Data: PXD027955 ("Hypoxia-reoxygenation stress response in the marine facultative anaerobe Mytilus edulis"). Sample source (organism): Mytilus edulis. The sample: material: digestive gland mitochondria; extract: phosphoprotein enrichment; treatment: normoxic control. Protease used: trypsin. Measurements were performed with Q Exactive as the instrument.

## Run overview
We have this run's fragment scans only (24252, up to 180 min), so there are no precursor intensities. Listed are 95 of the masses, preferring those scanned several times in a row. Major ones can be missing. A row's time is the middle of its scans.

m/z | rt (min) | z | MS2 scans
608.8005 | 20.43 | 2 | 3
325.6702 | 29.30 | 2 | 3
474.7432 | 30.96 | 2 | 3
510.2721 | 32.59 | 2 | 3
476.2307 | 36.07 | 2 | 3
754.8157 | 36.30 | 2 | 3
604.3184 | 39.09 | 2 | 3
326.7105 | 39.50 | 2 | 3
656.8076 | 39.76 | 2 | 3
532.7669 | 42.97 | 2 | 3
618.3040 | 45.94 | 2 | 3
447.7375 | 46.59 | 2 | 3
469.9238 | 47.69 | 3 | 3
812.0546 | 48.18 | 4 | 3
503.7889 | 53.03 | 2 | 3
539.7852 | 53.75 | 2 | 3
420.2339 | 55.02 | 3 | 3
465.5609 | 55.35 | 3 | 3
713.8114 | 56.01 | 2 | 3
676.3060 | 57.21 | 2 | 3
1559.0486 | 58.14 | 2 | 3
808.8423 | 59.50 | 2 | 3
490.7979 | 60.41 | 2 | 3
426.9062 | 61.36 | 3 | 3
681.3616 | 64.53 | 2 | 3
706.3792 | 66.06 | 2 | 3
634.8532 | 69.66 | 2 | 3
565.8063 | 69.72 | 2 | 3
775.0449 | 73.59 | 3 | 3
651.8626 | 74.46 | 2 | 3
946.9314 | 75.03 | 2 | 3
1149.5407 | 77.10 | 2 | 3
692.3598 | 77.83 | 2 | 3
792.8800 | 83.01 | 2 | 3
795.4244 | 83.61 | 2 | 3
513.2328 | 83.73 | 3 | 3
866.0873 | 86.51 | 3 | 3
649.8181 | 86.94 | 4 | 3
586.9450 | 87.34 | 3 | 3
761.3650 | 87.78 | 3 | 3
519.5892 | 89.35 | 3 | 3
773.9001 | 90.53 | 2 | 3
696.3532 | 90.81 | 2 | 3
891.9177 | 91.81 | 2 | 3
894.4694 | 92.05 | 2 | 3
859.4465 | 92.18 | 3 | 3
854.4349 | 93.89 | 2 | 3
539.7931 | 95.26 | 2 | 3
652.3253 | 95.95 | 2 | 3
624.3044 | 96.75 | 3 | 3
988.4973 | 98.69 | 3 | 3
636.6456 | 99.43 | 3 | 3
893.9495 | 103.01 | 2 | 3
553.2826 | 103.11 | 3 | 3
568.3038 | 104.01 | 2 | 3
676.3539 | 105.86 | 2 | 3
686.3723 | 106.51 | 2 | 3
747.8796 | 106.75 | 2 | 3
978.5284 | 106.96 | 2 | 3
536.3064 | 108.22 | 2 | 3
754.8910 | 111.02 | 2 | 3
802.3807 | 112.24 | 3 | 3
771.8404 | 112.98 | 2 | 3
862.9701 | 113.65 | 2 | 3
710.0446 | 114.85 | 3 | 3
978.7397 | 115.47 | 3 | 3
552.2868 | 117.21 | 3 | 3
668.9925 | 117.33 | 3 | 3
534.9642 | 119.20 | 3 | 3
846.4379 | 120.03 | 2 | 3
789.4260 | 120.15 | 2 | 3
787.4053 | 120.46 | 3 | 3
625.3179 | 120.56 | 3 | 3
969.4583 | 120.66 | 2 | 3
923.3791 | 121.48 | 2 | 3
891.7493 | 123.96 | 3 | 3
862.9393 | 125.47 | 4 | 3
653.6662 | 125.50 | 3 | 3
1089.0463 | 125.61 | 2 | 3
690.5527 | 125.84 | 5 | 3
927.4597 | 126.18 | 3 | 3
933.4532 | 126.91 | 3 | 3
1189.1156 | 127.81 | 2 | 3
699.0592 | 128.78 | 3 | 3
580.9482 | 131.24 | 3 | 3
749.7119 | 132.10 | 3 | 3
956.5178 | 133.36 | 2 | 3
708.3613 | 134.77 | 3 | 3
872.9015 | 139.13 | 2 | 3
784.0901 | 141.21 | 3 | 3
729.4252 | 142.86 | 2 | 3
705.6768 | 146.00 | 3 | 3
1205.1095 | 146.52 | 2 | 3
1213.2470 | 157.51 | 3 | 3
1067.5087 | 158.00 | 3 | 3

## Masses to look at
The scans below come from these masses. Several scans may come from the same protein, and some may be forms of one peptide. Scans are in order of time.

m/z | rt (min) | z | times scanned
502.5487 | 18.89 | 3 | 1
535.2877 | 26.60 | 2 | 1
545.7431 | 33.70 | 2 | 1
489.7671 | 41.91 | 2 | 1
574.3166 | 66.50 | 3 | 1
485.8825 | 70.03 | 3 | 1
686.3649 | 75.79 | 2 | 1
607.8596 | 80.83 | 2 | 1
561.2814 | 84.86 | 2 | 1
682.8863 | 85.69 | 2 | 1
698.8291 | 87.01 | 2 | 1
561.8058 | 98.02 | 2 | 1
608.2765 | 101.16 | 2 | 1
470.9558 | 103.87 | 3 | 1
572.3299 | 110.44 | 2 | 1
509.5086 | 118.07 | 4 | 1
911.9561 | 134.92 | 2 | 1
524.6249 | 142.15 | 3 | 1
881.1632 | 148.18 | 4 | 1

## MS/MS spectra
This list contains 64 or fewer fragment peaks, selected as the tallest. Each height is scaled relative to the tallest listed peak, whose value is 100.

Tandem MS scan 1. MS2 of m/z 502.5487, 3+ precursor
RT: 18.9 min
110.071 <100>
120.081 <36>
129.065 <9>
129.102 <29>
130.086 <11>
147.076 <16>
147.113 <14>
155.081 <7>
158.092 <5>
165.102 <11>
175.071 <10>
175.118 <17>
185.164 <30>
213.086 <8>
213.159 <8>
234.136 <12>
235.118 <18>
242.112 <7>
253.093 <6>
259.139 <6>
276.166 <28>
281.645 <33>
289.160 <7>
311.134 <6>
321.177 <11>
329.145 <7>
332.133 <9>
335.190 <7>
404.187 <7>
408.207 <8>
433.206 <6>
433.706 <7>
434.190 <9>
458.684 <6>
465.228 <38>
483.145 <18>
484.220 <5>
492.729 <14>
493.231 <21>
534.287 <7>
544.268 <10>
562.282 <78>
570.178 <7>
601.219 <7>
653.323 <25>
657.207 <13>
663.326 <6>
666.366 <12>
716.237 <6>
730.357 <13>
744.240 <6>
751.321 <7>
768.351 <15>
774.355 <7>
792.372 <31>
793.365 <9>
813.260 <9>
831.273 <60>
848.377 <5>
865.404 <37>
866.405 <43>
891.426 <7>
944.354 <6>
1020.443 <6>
Shortlist:
1. SSSSHDDDLPGSSSK: secure
Source protein: COP9 signalosome complex subunit 3 (MEDL_18929, A0A8S3R702)
Peak identities: 110.071 -> immonium H, 129.102 -> y1-H2O, 130.086 -> y1-NH3, 147.076 -> a2, 147.113 -> y1, 155.081 -> int PG, 175.071 -> b2, 242.112 -> int PGS, 253.093 -> int HD, 281.645 -> y6++, 321.177 -> y3, 329.145 -> int PGSS, 408.207 -> y4, 465.228 -> y5, 483.145 -> int HDDD, 544.268 -> y6-H2O, 562.282 -> y6, 601.219 -> b6, 813.260 -> b8-H2O, 831.273 -> b8, 944.354 -> b9, 1020.443 -> y10

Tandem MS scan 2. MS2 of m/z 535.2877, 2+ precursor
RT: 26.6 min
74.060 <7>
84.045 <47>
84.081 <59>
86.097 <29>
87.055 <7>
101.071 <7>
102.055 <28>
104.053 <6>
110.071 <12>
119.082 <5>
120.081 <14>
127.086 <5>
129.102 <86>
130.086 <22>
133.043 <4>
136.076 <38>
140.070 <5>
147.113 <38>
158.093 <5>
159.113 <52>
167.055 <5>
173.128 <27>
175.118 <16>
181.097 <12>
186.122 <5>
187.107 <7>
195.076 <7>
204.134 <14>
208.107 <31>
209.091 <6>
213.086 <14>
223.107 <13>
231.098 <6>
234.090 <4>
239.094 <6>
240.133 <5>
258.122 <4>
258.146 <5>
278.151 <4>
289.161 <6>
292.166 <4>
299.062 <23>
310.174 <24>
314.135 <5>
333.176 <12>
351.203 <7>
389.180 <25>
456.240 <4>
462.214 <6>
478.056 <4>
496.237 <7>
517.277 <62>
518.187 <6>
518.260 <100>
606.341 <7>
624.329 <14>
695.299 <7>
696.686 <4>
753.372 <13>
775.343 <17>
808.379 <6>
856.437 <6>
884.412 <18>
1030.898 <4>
Shortlist: none found

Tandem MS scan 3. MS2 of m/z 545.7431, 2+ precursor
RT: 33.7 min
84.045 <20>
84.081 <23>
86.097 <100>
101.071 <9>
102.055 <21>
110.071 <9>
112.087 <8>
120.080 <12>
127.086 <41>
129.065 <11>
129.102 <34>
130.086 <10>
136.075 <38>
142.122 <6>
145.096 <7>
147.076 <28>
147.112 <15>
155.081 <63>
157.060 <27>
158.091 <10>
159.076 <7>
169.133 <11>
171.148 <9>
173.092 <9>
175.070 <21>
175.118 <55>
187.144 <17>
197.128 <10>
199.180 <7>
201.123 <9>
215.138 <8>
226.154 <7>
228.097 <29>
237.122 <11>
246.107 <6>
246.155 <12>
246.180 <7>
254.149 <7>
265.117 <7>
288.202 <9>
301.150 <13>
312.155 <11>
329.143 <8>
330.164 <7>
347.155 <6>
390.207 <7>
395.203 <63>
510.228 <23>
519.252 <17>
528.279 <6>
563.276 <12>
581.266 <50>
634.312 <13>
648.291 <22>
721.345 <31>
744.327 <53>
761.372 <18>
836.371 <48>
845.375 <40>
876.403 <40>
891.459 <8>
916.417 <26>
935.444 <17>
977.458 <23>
Shortlist:
1. SSATYADGYR: secure
Source protein: Uncharacterized protein (MEDL_18128, A0A8S3RA81)
Peak identities: 112.087 -> immonium R-NH3, 136.075 -> immonium Y, 147.076 -> a2, 157.060 -> b2-H2O, 158.091 -> y1-NH3, 175.070 -> b2, 175.118 -> y1, 228.097 -> b3-H2O, 246.107 -> b3, 329.143 -> b4-H2O, 347.155 -> b4, 395.203 -> y3, 744.327 -> y6, 845.375 -> y7, 916.417 -> y8

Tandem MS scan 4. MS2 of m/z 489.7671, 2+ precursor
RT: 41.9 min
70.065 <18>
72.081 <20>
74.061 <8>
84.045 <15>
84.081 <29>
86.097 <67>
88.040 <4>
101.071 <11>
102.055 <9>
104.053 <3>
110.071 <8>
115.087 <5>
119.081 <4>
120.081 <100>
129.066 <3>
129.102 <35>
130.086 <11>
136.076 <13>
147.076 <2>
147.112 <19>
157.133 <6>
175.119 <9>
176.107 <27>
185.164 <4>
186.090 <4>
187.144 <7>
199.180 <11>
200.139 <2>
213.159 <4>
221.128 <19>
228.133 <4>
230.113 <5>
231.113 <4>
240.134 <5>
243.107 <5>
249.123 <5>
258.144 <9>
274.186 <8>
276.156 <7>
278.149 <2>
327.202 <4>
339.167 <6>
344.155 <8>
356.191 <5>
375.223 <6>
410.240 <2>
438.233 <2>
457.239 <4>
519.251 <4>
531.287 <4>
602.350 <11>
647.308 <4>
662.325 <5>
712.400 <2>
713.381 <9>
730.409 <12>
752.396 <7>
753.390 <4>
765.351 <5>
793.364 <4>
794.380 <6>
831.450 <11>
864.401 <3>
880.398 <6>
Shortlist:
1. FTQNLVEK: secure
Source protein: COP9 signalosome complex subunit 3 (MEDL_18929, A0A8S3R702)
Peak identities: 72.081 -> immonium V, 74.061 -> immonium T, 84.045 -> immonium E-H2O, 84.081 -> immonium K-NH3, 86.097 -> immonium L/I, 101.071 -> immonium Q, 102.055 -> immonium E, 120.081 -> immonium F, 129.102 -> y1-H2O, 130.086 -> y1-NH3, 147.112 -> y1, 185.164 -> int LV-CO, 200.139 -> int NL-CO, 213.159 -> int LV, 221.128 -> a2, 228.133 -> int NL, 230.113 -> int TQ, 231.113 -> b2-H2O, 243.107 -> int QN, 249.123 -> b2, 258.144 -> y2-H2O, 276.156 -> y2, 327.202 -> int NLV, 344.155 -> int TQN, 356.191 -> int QNL, 375.223 -> y3, 457.239 -> int TQNL, 602.350 -> y5, 712.400 -> y6-H2O, 713.381 -> y6-NH3, 730.409 -> y6, 831.450 -> y7

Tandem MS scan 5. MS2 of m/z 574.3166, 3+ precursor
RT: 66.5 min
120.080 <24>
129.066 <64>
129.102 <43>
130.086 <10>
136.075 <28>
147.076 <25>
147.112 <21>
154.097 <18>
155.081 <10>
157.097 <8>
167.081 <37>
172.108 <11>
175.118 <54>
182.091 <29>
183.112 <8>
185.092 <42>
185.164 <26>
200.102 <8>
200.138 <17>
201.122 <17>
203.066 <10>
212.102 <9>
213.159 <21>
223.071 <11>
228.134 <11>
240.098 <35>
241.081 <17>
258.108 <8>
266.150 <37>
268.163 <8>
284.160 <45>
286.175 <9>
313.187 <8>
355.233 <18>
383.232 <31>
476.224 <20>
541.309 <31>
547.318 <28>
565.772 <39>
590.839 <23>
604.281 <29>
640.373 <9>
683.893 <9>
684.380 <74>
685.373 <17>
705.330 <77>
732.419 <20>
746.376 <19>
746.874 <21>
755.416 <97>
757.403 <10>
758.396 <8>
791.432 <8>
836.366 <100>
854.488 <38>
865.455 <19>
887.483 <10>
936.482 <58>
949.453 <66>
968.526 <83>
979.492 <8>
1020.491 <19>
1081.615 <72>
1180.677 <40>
Shortlist:
1. EQPSVVLNVAHTTAVR: secure
Source protein: lysophospholipase (MEDL_19568, A0A8S3REG6)
Peak identities: 175.118 -> y1, 240.098 -> b2-H2O, 241.081 -> b2-NH3, 258.108 -> b2, 266.150 -> int PSV-H2O, 268.163 -> int SVV-H2O, 284.160 -> int PSV, 286.175 -> int SVV, 541.309 -> y10++, 547.318 -> y5, 590.839 -> y11++, 640.373 -> y12++, 683.893 -> y13++, 684.380 -> y6, 732.419 -> y14++, 755.416 -> y7, 854.488 -> y8, 968.526 -> y9, 1081.615 -> y10, 1180.677 -> y11

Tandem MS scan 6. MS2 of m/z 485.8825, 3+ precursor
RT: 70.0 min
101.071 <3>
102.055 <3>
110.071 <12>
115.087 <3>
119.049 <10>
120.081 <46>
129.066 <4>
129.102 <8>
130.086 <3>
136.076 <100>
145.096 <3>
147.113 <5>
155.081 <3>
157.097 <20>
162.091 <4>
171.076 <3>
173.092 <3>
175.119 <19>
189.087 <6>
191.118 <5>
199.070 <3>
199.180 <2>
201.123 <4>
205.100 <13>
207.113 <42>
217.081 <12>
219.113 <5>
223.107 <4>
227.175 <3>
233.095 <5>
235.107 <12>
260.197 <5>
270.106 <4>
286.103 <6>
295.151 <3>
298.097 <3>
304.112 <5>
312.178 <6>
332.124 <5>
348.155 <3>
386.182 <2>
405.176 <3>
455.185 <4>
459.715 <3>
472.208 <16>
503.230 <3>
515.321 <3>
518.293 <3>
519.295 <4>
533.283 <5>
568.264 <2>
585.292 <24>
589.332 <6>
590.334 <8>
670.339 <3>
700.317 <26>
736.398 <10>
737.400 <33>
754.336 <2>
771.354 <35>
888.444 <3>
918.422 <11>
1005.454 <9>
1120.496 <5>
Shortlist:
1. YATDSFADLC[+57.0215]HR: secure
Source protein: COP9 signalosome complex subunit 3 (MEDL_18929, A0A8S3R702)
Peak identities: 110.071 -> immonium H, 120.081 -> immonium F, 136.076 -> immonium Y, 145.096 -> int AT-CO, 155.081 -> int AT-H2O, 173.092 -> int AT, 175.119 -> y1, 189.087 -> int TD-CO, 191.118 -> int FA-CO, 199.070 -> int TD-H2O, 207.113 -> a2, 217.081 -> int TD, 219.113 -> int FA, 235.107 -> b2, 286.103 -> int TDS-H2O, 295.151 -> y2-NH3, 298.097 -> int C[+57.0215]H, 304.112 -> int TDS, 312.178 -> y2, 386.182 -> y6++, 455.185 -> y3-NH3, 459.715 -> y7++, 472.208 -> y3, 503.230 -> y8++, 568.264 -> y4-NH3, 585.292 -> y4, 700.317 -> y5, 754.336 -> y6-NH3, 771.354 -> y6, 918.422 -> y7, 1005.454 -> y8, 1120.496 -> y9

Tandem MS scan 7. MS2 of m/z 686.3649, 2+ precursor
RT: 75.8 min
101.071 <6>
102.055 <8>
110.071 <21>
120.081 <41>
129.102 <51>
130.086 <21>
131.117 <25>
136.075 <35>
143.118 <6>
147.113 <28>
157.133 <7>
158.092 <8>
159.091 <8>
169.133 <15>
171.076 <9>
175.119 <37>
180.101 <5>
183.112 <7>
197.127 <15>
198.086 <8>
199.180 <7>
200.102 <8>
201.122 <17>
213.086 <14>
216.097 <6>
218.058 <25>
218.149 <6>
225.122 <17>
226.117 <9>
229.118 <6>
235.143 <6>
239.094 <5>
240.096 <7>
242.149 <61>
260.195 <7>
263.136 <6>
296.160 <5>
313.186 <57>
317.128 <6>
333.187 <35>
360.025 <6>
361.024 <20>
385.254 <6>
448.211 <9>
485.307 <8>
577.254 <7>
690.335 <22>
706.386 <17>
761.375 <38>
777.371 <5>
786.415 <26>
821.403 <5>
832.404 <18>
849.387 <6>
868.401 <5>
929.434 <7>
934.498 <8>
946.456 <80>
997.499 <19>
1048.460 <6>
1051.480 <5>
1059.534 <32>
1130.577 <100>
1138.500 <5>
Shortlist:
1. IQAINAALEDASR: secure
Source protein: Uncharacterized protein (MEDL_23729, A0A8S3RTI5)
Peak identities: 101.071 -> immonium Q, 102.055 -> immonium E, 158.092 -> y1-NH3, 175.119 -> y1, 200.102 -> int QA, 225.122 -> b2-NH3, 242.149 -> b2, 296.160 -> b3-NH3, 313.186 -> b3, 333.187 -> y3, 448.211 -> y4, 577.254 -> y5, 690.335 -> y6, 761.375 -> y7, 832.404 -> y8, 929.434 -> y9-NH3, 946.456 -> y9, 1059.534 -> y10, 1130.577 -> y11

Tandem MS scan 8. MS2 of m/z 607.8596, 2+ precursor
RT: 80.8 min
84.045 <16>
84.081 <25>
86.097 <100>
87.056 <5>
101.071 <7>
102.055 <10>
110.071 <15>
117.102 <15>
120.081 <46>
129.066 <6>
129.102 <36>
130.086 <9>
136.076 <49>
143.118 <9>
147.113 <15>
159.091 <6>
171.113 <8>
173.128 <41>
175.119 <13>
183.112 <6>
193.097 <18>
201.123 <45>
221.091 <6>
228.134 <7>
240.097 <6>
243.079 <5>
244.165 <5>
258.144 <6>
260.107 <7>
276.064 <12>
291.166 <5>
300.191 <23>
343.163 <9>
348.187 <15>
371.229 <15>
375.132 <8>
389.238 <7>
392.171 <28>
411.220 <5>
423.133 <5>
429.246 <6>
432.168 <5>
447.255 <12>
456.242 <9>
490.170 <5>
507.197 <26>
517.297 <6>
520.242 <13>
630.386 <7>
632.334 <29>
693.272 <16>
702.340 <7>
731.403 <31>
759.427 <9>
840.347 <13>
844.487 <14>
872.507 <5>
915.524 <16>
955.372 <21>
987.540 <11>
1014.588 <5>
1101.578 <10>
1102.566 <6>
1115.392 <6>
Shortlist:
1. SLVAIVGQVGSGK: secure
Source protein: ABC-type glutathione-S-conjugate transporter (MEDL_54967, A0A8S3UKN4)
Peak identities: 84.045 -> immonium Q-NH3, 84.081 -> immonium K-NH3, 86.097 -> immonium L/I, 101.071 -> immonium Q, 129.102 -> y1-H2O, 130.086 -> y1-NH3, 143.118 -> int VA-CO, 147.113 -> y1, 171.113 -> int VA, 173.128 -> a2, 183.112 -> b2-H2O, 201.123 -> b2, 291.166 -> y3, 300.191 -> b3, 348.187 -> y4, 371.229 -> b4, 429.246 -> y5-H2O, 447.255 -> y5, 632.334 -> y7, 731.403 -> y8, 844.487 -> y9, 915.524 -> y10, 1014.588 -> y11
Likely co-fragmented peptide: INDLELQLEK, charge 2, m/z 607.84; its peaks: 228.134 -> b2, 343.163 -> b3, 389.238 -> y3, 456.242 -> b4, 517.297 -> y4, 759.427 -> y6, 872.507 -> y7, 987.540 -> y8, 1101.578 -> y9

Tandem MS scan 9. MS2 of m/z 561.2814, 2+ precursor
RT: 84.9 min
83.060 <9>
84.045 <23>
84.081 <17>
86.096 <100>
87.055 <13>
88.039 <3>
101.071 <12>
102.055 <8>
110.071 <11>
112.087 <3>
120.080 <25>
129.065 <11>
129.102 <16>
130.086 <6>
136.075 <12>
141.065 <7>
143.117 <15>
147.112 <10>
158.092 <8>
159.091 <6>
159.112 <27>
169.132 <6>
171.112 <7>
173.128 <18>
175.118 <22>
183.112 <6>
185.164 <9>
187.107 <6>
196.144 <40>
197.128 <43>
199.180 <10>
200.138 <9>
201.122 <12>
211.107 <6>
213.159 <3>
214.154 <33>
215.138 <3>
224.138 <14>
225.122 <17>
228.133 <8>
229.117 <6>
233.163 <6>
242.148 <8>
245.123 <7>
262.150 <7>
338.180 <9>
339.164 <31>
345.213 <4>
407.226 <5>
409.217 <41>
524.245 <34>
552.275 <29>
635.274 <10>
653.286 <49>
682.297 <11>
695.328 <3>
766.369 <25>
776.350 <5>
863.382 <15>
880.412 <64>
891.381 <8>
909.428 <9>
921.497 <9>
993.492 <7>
Shortlist:
1. QLNLEDFSR: secure
Source protein: Uncharacterized protein (MEDL_18128, A0A8S3RA81)
Peak identities: 84.045 -> immonium E-H2O, 86.096 -> immonium L/I, 87.055 -> immonium N, 88.039 -> immonium D, 101.071 -> a1, 102.055 -> immonium E, 112.087 -> immonium R-NH3, 120.080 -> immonium F, 158.092 -> y1-NH3, 175.118 -> y1, 200.138 -> int LN-CO, 214.154 -> a2, 224.138 -> b2-H2O, 225.122 -> b2-NH3, 228.133 -> int LN, 242.148 -> b2, 245.123 -> y2-NH3, 262.150 -> y2, 338.180 -> b3-H2O, 339.164 -> b3-NH3, 409.217 -> y3, 524.245 -> y4, 552.275 -> prec-H2O++, 635.274 -> y5-H2O, 653.286 -> y5, 695.328 -> b6-H2O, 766.369 -> y6, 863.382 -> y7-NH3, 880.412 -> y7, 993.492 -> y8

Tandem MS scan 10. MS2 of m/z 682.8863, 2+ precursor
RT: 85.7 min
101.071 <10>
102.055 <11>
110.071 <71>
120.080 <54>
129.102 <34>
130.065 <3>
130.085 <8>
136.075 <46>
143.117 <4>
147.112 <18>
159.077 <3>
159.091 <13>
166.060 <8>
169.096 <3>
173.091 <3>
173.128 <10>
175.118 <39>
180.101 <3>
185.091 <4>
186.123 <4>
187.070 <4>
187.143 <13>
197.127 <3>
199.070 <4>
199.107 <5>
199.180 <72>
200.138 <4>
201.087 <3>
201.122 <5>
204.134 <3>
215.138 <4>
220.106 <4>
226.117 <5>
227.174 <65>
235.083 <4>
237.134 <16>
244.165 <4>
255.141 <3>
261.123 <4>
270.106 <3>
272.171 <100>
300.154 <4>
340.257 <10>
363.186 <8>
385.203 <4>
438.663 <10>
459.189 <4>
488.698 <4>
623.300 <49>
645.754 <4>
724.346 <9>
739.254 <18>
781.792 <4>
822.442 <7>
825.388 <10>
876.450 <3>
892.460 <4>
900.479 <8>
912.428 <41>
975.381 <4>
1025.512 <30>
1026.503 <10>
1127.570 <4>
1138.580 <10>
Shortlist:
1. LLIISTTPYSEK: secure
Source protein: RuvB-like helicase (MEDL_60214, A0A8S3UQJ2)
Peak identities: 102.055 -> immonium E, 129.102 -> y1-H2O, 130.085 -> y1-NH3, 136.075 -> immonium Y, 147.112 -> y1, 173.128 -> int IS-CO, 199.107 -> int TP, 199.180 -> a2, 201.122 -> int IS, 227.174 -> b2, 261.123 -> int PY, 300.154 -> int TTP, 340.257 -> b3, 363.186 -> y3, 623.300 -> y5, 724.346 -> y6, 825.388 -> y7, 912.428 -> y8, 1025.512 -> y9, 1138.580 -> y10

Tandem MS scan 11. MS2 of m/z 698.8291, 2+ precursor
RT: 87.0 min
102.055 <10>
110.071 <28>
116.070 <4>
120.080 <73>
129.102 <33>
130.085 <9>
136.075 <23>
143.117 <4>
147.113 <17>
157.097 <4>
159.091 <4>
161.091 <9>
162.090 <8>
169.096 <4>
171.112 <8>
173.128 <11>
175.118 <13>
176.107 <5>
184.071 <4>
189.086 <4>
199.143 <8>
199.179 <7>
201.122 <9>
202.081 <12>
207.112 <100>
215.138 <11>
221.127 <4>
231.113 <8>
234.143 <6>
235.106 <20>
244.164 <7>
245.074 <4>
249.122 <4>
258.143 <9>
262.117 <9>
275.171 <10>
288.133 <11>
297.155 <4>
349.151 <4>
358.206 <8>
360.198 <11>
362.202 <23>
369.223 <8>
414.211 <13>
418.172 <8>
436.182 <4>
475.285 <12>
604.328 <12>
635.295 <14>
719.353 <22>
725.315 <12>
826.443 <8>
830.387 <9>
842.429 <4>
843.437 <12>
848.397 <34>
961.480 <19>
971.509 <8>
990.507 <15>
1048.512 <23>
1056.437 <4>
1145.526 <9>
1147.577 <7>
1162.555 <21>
Shortlist:
1. SFNSLEDELSQK: probable
Source protein: F-actin-capping protein subunit beta (MEDL_27842, A0A8S3RZX3)
Peak identities: 102.055 -> immonium E, 120.080 -> immonium F, 129.102 -> y1-H2O, 130.085 -> y1-NH3, 147.113 -> y1, 173.128 -> int SL-CO, 184.071 -> int NS-H2O, 201.122 -> int SL, 202.081 -> int NS, 207.112 -> a2, 235.106 -> b2, 245.074 -> int ED, 258.143 -> y2-NH3, 262.117 -> int FN, 275.171 -> y2, 349.151 -> b3, 362.202 -> y3, 418.172 -> b4-H2O, 436.182 -> b4, 475.285 -> y4, 604.328 -> y5, 719.353 -> y6, 830.387 -> y7-H2O, 848.397 -> y7, 961.480 -> y8, 1048.512 -> y9, 1145.526 -> y10-NH3, 1162.555 -> y10

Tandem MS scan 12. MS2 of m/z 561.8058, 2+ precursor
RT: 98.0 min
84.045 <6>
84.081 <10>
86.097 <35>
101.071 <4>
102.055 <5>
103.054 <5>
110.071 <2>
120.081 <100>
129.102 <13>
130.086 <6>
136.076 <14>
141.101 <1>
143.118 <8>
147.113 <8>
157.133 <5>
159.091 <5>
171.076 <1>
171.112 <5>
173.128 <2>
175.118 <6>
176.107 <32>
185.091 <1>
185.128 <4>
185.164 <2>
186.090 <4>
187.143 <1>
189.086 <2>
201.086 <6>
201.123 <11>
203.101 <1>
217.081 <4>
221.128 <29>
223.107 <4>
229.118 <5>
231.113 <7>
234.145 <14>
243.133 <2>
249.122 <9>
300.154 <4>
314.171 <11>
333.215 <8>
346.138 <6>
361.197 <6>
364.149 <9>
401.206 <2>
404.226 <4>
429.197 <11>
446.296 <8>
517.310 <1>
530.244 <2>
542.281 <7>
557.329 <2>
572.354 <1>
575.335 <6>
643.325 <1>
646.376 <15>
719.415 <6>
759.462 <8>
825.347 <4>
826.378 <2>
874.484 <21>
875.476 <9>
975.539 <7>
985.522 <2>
Shortlist:
1. FTDLAELVSK: secure
Source protein: NTE (MEDL_19527, A0A8S3R928)
Peak identities: 84.045 -> immonium E-H2O, 84.081 -> immonium K-NH3, 86.097 -> immonium L/I, 102.055 -> immonium E, 120.081 -> immonium F, 129.102 -> y1-H2O, 130.086 -> y1-NH3, 147.113 -> y1, 157.133 -> int LA-CO, 185.128 -> int LA, 189.086 -> int TD-CO, 201.086 -> int AE, 201.123 -> int DL-CO, 217.081 -> int TD, 221.128 -> a2, 229.118 -> int DL, 231.113 -> b2-H2O, 234.145 -> y2, 243.133 -> int EL, 249.122 -> b2, 300.154 -> int DLA, 314.171 -> int LAE, 333.215 -> y3, 346.138 -> b3-H2O, 364.149 -> b3, 401.206 -> int TDLA, 429.197 -> int DLAE, 446.296 -> y4, 557.329 -> y5-H2O, 575.335 -> y5, 646.376 -> y6, 759.462 -> y7, 874.484 -> y8, 975.539 -> y9

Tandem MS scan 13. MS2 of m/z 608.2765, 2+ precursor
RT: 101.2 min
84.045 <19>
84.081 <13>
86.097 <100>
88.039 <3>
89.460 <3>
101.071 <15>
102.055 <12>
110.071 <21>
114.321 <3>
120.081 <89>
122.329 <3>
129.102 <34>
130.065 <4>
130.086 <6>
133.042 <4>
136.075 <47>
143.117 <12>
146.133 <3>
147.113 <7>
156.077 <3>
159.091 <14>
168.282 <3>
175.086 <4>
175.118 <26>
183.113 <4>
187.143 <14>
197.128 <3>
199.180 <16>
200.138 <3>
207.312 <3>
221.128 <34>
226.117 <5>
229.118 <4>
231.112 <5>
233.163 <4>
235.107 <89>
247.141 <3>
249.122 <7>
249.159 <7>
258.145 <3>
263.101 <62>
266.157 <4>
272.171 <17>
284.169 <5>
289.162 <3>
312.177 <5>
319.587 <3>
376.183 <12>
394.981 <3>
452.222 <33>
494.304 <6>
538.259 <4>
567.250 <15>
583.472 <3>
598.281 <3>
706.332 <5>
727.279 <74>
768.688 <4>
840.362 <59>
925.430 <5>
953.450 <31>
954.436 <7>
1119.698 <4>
Shortlist:
1. DFLLC[+57.0215]DYNR: secure
Source protein: F-actin-capping protein subunit beta (MEDL_27842, A0A8S3RZX3)
Peak identities: 86.097 -> immonium L/I, 88.039 -> a1, 120.081 -> immonium F, 133.042 -> immonium C(cam), 136.075 -> immonium Y, 175.118 -> y1, 235.107 -> a2, 263.101 -> b2, 289.162 -> y2, 376.183 -> b3, 452.222 -> y3, 567.250 -> y4, 727.279 -> y5, 840.362 -> y6, 953.450 -> y7

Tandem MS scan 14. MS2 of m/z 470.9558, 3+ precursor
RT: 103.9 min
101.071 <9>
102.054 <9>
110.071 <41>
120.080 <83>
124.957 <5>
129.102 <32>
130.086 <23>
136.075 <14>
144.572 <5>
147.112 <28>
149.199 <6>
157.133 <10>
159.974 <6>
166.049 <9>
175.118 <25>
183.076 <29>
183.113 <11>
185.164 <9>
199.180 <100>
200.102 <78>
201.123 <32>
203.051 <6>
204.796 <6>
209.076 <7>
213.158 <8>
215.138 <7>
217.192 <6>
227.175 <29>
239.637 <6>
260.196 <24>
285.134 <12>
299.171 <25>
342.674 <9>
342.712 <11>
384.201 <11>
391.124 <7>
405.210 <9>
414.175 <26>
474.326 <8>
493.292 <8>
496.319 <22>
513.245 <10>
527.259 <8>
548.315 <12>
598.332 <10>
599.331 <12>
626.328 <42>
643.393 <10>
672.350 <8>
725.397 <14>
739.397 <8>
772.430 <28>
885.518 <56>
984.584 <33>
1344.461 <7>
Shortlist:
1. LLAQVLEFHVLK isolated at M+1: secure
Source protein: FAS1 domain-containing protein (MEDL_64573, A0A8S3V5S4)
Peak identities: 101.071 -> immonium Q, 102.054 -> immonium E, 110.071 -> immonium H, 120.080 -> immonium F, 129.102 -> y1-H2O, 130.086 -> y1-NH3, 147.112 -> y1, 185.164 -> int VL-CO, 199.180 -> a2, 200.102 -> int AQ, 213.158 -> int VL, 227.175 -> b2, 260.196 -> y2, 285.134 -> int FH, 299.171 -> int AQV, 384.201 -> int FHV, 414.175 -> int EFH, 496.319 -> y4, 513.245 -> int EFHV, 527.259 -> int LEFH, 548.315 -> y9-NH3++, 643.393 -> y5, 772.430 -> y6, 885.518 -> y7, 984.584 -> y8

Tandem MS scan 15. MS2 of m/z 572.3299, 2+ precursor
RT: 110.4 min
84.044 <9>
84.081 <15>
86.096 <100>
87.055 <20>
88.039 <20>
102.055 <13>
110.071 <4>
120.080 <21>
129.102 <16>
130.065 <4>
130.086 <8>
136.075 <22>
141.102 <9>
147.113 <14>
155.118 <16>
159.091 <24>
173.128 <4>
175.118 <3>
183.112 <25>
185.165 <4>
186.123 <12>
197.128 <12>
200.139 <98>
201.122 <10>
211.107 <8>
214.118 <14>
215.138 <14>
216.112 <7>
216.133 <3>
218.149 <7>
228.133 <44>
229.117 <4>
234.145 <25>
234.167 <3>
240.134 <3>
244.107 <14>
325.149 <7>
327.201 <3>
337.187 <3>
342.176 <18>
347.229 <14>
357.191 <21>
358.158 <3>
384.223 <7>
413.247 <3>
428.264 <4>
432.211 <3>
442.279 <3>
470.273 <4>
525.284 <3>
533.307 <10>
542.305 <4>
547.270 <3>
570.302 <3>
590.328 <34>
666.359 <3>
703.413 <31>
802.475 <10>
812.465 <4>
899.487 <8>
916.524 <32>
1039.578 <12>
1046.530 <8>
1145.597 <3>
Shortlist:
1. NLNVIGWLSK: secure
Source protein: ALDH (MEDL_23986, A0A8S3RKC7)
Peak identities: 84.081 -> immonium K-NH3, 86.096 -> immonium L/I, 87.055 -> a1, 129.102 -> y1-H2O, 130.086 -> y1-NH3, 147.113 -> y1, 159.091 -> immonium W, 173.128 -> int LS-CO, 183.112 -> int LS-H2O, 186.123 -> int NV-CO, 200.139 -> a2, 201.122 -> int LS, 211.107 -> b2-NH3, 214.118 -> int NV, 216.112 -> int GW-CO, 216.133 -> y2-H2O, 228.133 -> b2, 234.145 -> y2, 244.107 -> int GW, 325.149 -> b3-NH3, 327.201 -> int LNV, 342.176 -> b3, 347.229 -> y3, 357.191 -> int IGW, 384.223 -> int NVIG, 470.273 -> int IGWL, 533.307 -> y4, 590.328 -> y5, 703.413 -> y6, 802.475 -> y7, 899.487 -> y8-NH3, 916.524 -> y8

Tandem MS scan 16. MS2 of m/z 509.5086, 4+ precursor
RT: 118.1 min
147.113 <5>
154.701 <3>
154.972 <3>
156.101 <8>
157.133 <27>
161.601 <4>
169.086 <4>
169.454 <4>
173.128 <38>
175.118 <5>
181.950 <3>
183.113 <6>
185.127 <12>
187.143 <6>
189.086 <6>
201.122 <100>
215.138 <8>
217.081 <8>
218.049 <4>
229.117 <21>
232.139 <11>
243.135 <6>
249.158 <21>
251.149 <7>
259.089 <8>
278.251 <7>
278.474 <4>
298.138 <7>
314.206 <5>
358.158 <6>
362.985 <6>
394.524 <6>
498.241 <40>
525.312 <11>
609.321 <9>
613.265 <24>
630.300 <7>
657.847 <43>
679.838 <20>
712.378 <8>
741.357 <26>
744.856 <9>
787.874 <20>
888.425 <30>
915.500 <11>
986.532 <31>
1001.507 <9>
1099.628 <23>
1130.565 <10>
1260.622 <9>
Shortlist:
1. ALLYSEVEELFKDHEGR: secure
Source protein: Fibronectin type-III domain-containing protein (MEDL_33494, A0A8S3STT1)
Peak identities: 157.133 -> a2, 175.118 -> y1, 185.127 -> b2, 232.139 -> y2, 358.158 -> int EVE, 498.241 -> y4, 613.265 -> y5, 630.300 -> y10++, 679.838 -> y11++, 741.357 -> y6, 787.874 -> y13++, 888.425 -> y7, 1001.507 -> y8, 1130.565 -> y9

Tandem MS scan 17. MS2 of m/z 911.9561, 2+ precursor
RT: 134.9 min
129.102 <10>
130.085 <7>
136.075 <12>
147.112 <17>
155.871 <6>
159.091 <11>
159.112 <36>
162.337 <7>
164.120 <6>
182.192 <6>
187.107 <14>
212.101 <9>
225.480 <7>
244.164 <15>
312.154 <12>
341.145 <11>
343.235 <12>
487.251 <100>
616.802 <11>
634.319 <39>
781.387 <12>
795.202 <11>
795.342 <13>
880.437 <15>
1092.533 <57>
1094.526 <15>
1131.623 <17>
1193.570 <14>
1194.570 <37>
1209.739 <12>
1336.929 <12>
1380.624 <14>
Shortlist:
1. SVGSLWTPDVFFPNEK: probable
Source protein: GLRA2 (MEDL_47683, A0A8S3TV94)
Peak identities: 129.102 -> y1-H2O, 130.085 -> y1-NH3, 147.112 -> y1, 159.091 -> immonium W, 159.112 -> a2, 187.107 -> b2, 212.101 -> int PN, 312.154 -> int PDV, 341.145 -> int PNE, 487.251 -> y4, 634.319 -> y5, 781.387 -> y6, 1092.533 -> y9

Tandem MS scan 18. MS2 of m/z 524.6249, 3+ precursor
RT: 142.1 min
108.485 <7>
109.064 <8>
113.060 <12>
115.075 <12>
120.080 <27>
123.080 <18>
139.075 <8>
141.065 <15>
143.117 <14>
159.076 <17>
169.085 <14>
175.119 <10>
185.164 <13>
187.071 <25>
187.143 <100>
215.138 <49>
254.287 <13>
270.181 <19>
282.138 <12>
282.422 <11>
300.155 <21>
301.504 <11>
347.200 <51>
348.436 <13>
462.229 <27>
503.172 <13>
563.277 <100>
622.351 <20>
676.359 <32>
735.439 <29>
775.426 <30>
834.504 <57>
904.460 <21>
Shortlist:
1. GELVGIVEVLTDTAR: secure
Source protein: lysophospholipase (MEDL_19568, A0A8S3REG6)
Peak identities: 159.076 -> a2, 175.119 -> y1, 187.071 -> b2, 187.143 -> int LT-CO, 215.138 -> int LT, 270.181 -> int LVG, 282.138 -> y5++, 300.155 -> b3, 347.200 -> y3, 462.229 -> y4, 563.277 -> y5, 676.359 -> y6, 775.426 -> y7, 904.460 -> y8

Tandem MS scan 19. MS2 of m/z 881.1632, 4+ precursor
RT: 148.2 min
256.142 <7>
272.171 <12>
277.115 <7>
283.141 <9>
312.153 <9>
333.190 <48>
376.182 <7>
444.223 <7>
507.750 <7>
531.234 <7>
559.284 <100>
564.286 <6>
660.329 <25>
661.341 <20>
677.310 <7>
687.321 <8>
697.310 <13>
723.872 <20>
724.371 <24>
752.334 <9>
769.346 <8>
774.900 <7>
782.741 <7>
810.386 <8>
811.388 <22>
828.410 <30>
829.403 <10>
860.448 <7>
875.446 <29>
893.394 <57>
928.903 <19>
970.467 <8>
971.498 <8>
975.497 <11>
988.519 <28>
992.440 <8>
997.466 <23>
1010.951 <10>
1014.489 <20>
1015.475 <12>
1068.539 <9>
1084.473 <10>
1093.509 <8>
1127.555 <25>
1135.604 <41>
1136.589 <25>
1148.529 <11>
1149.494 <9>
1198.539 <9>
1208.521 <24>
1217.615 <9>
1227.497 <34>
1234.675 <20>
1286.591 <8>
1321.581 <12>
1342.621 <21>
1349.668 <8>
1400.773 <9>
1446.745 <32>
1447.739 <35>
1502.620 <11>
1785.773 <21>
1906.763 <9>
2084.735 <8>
Shortlist:
1. EVVNSDALWIVEFYAPWC[+57.0215]GHC[+57.0215]QSLTPEWK: probable
Source protein: PDIA6 (MEDL_3784, A0A8S3Q0E7)
Peak identities: 277.115 -> int EF, 333.190 -> y2, 376.182 -> int VEF, 444.223 -> y3-H2O, 559.284 -> y4, 660.329 -> y5, 697.310 -> b7-H2O, 810.386 -> b8-H2O, 811.388 -> b8-NH3, 828.410 -> b8, 860.448 -> y7, 893.394 -> y14++, 928.903 -> y15++, 971.498 -> y8-NH3, 988.519 -> y8, 997.466 -> b9-NH3, 1014.489 -> b9, 1127.555 -> b10, 1148.529 -> y9, 1342.621 -> y11, 1502.620 -> y12, 1785.773 -> y14

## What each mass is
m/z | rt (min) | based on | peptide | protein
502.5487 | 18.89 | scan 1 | SSSSHDDDLPGSSSK | COP9 signalosome complex subunit 3 (A0A8S3R702)
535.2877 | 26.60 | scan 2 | unassigned | -
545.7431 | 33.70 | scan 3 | SSATYADGYR | Uncharacterized protein (A0A8S3RA81)
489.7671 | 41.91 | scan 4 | FTQNLVEK | COP9 signalosome complex subunit 3 (A0A8S3R702)
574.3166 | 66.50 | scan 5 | EQPSVVLNVAHTTAVR | lysophospholipase (A0A8S3REG6)
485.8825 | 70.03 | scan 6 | YATDSFADLC[+57.0215]HR | COP9 signalosome complex subunit 3 (A0A8S3R702)
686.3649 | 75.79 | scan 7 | IQAINAALEDASR | Uncharacterized protein (A0A8S3RTI5)
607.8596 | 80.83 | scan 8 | SLVAIVGQVGSGK | ABC-type glutathione-S-conjugate transporter (A0A8S3UKN4)
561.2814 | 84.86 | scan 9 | QLNLEDFSR | Uncharacterized protein (A0A8S3RA81)
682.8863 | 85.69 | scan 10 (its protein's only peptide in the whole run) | LLIISTTPYSEK | RuvB-like helicase (A0A8S3UQJ2) (rests on one peptide)
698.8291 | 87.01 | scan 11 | SFNSLEDELSQK | F-actin-capping protein subunit beta (A0A8S3RZX3)
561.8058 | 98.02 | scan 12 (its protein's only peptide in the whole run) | FTDLAELVSK | NTE (A0A8S3R928) (rests on one peptide)
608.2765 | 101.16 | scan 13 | DFLLC[+57.0215]DYNR | F-actin-capping protein subunit beta (A0A8S3RZX3)
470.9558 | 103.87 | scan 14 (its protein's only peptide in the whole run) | LLAQVLEFHVLK isolated at M+1 | FAS1 domain-containing protein (A0A8S3V5S4) (rests on one peptide)
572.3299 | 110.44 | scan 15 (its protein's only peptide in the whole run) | NLNVIGWLSK | ALDH (A0A8S3RKC7) (rests on one peptide)
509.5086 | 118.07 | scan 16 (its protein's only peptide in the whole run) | ALLYSEVEELFKDHEGR | Fibronectin type-III domain-containing protein (A0A8S3STT1) (rests on one peptide)
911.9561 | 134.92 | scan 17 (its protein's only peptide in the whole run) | SVGSLWTPDVFFPNEK | GLRA2 (A0A8S3TV94) (rests on one peptide)
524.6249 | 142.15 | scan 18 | GELVGIVEVLTDTAR | lysophospholipase (A0A8S3REG6)
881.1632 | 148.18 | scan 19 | EVVNSDALWIVEFYAPWC[+57.0215]GHC[+57.0215]QSLTPEWK | PDIA6 (A0A8S3Q0E7)

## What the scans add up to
- Scans 1, 4 and 6: 3 peptides of COP9 signalosome complex subunit 3 (MEDL_18929, A0A8S3R702). These scans cover residues 331-350 and 643-657 of its 661 residues.
- Scans 3 and 9: 2 peptides of Uncharacterized protein (MEDL_18128, A0A8S3RA81). These scans cover residues 299-308 and 341-349 of its 593 residues.
- Scans 5 and 18: 2 peptides of lysophospholipase (MEDL_19568, A0A8S3REG6). These scans cover residues 52-67 and 128-142 of its 625 residues.
- Scans 11 and 13: 2 peptides of F-actin-capping protein subunit beta (MEDL_27842, A0A8S3RZX3). These scans cover residues 58-66 and 245-256 of its 273 residues.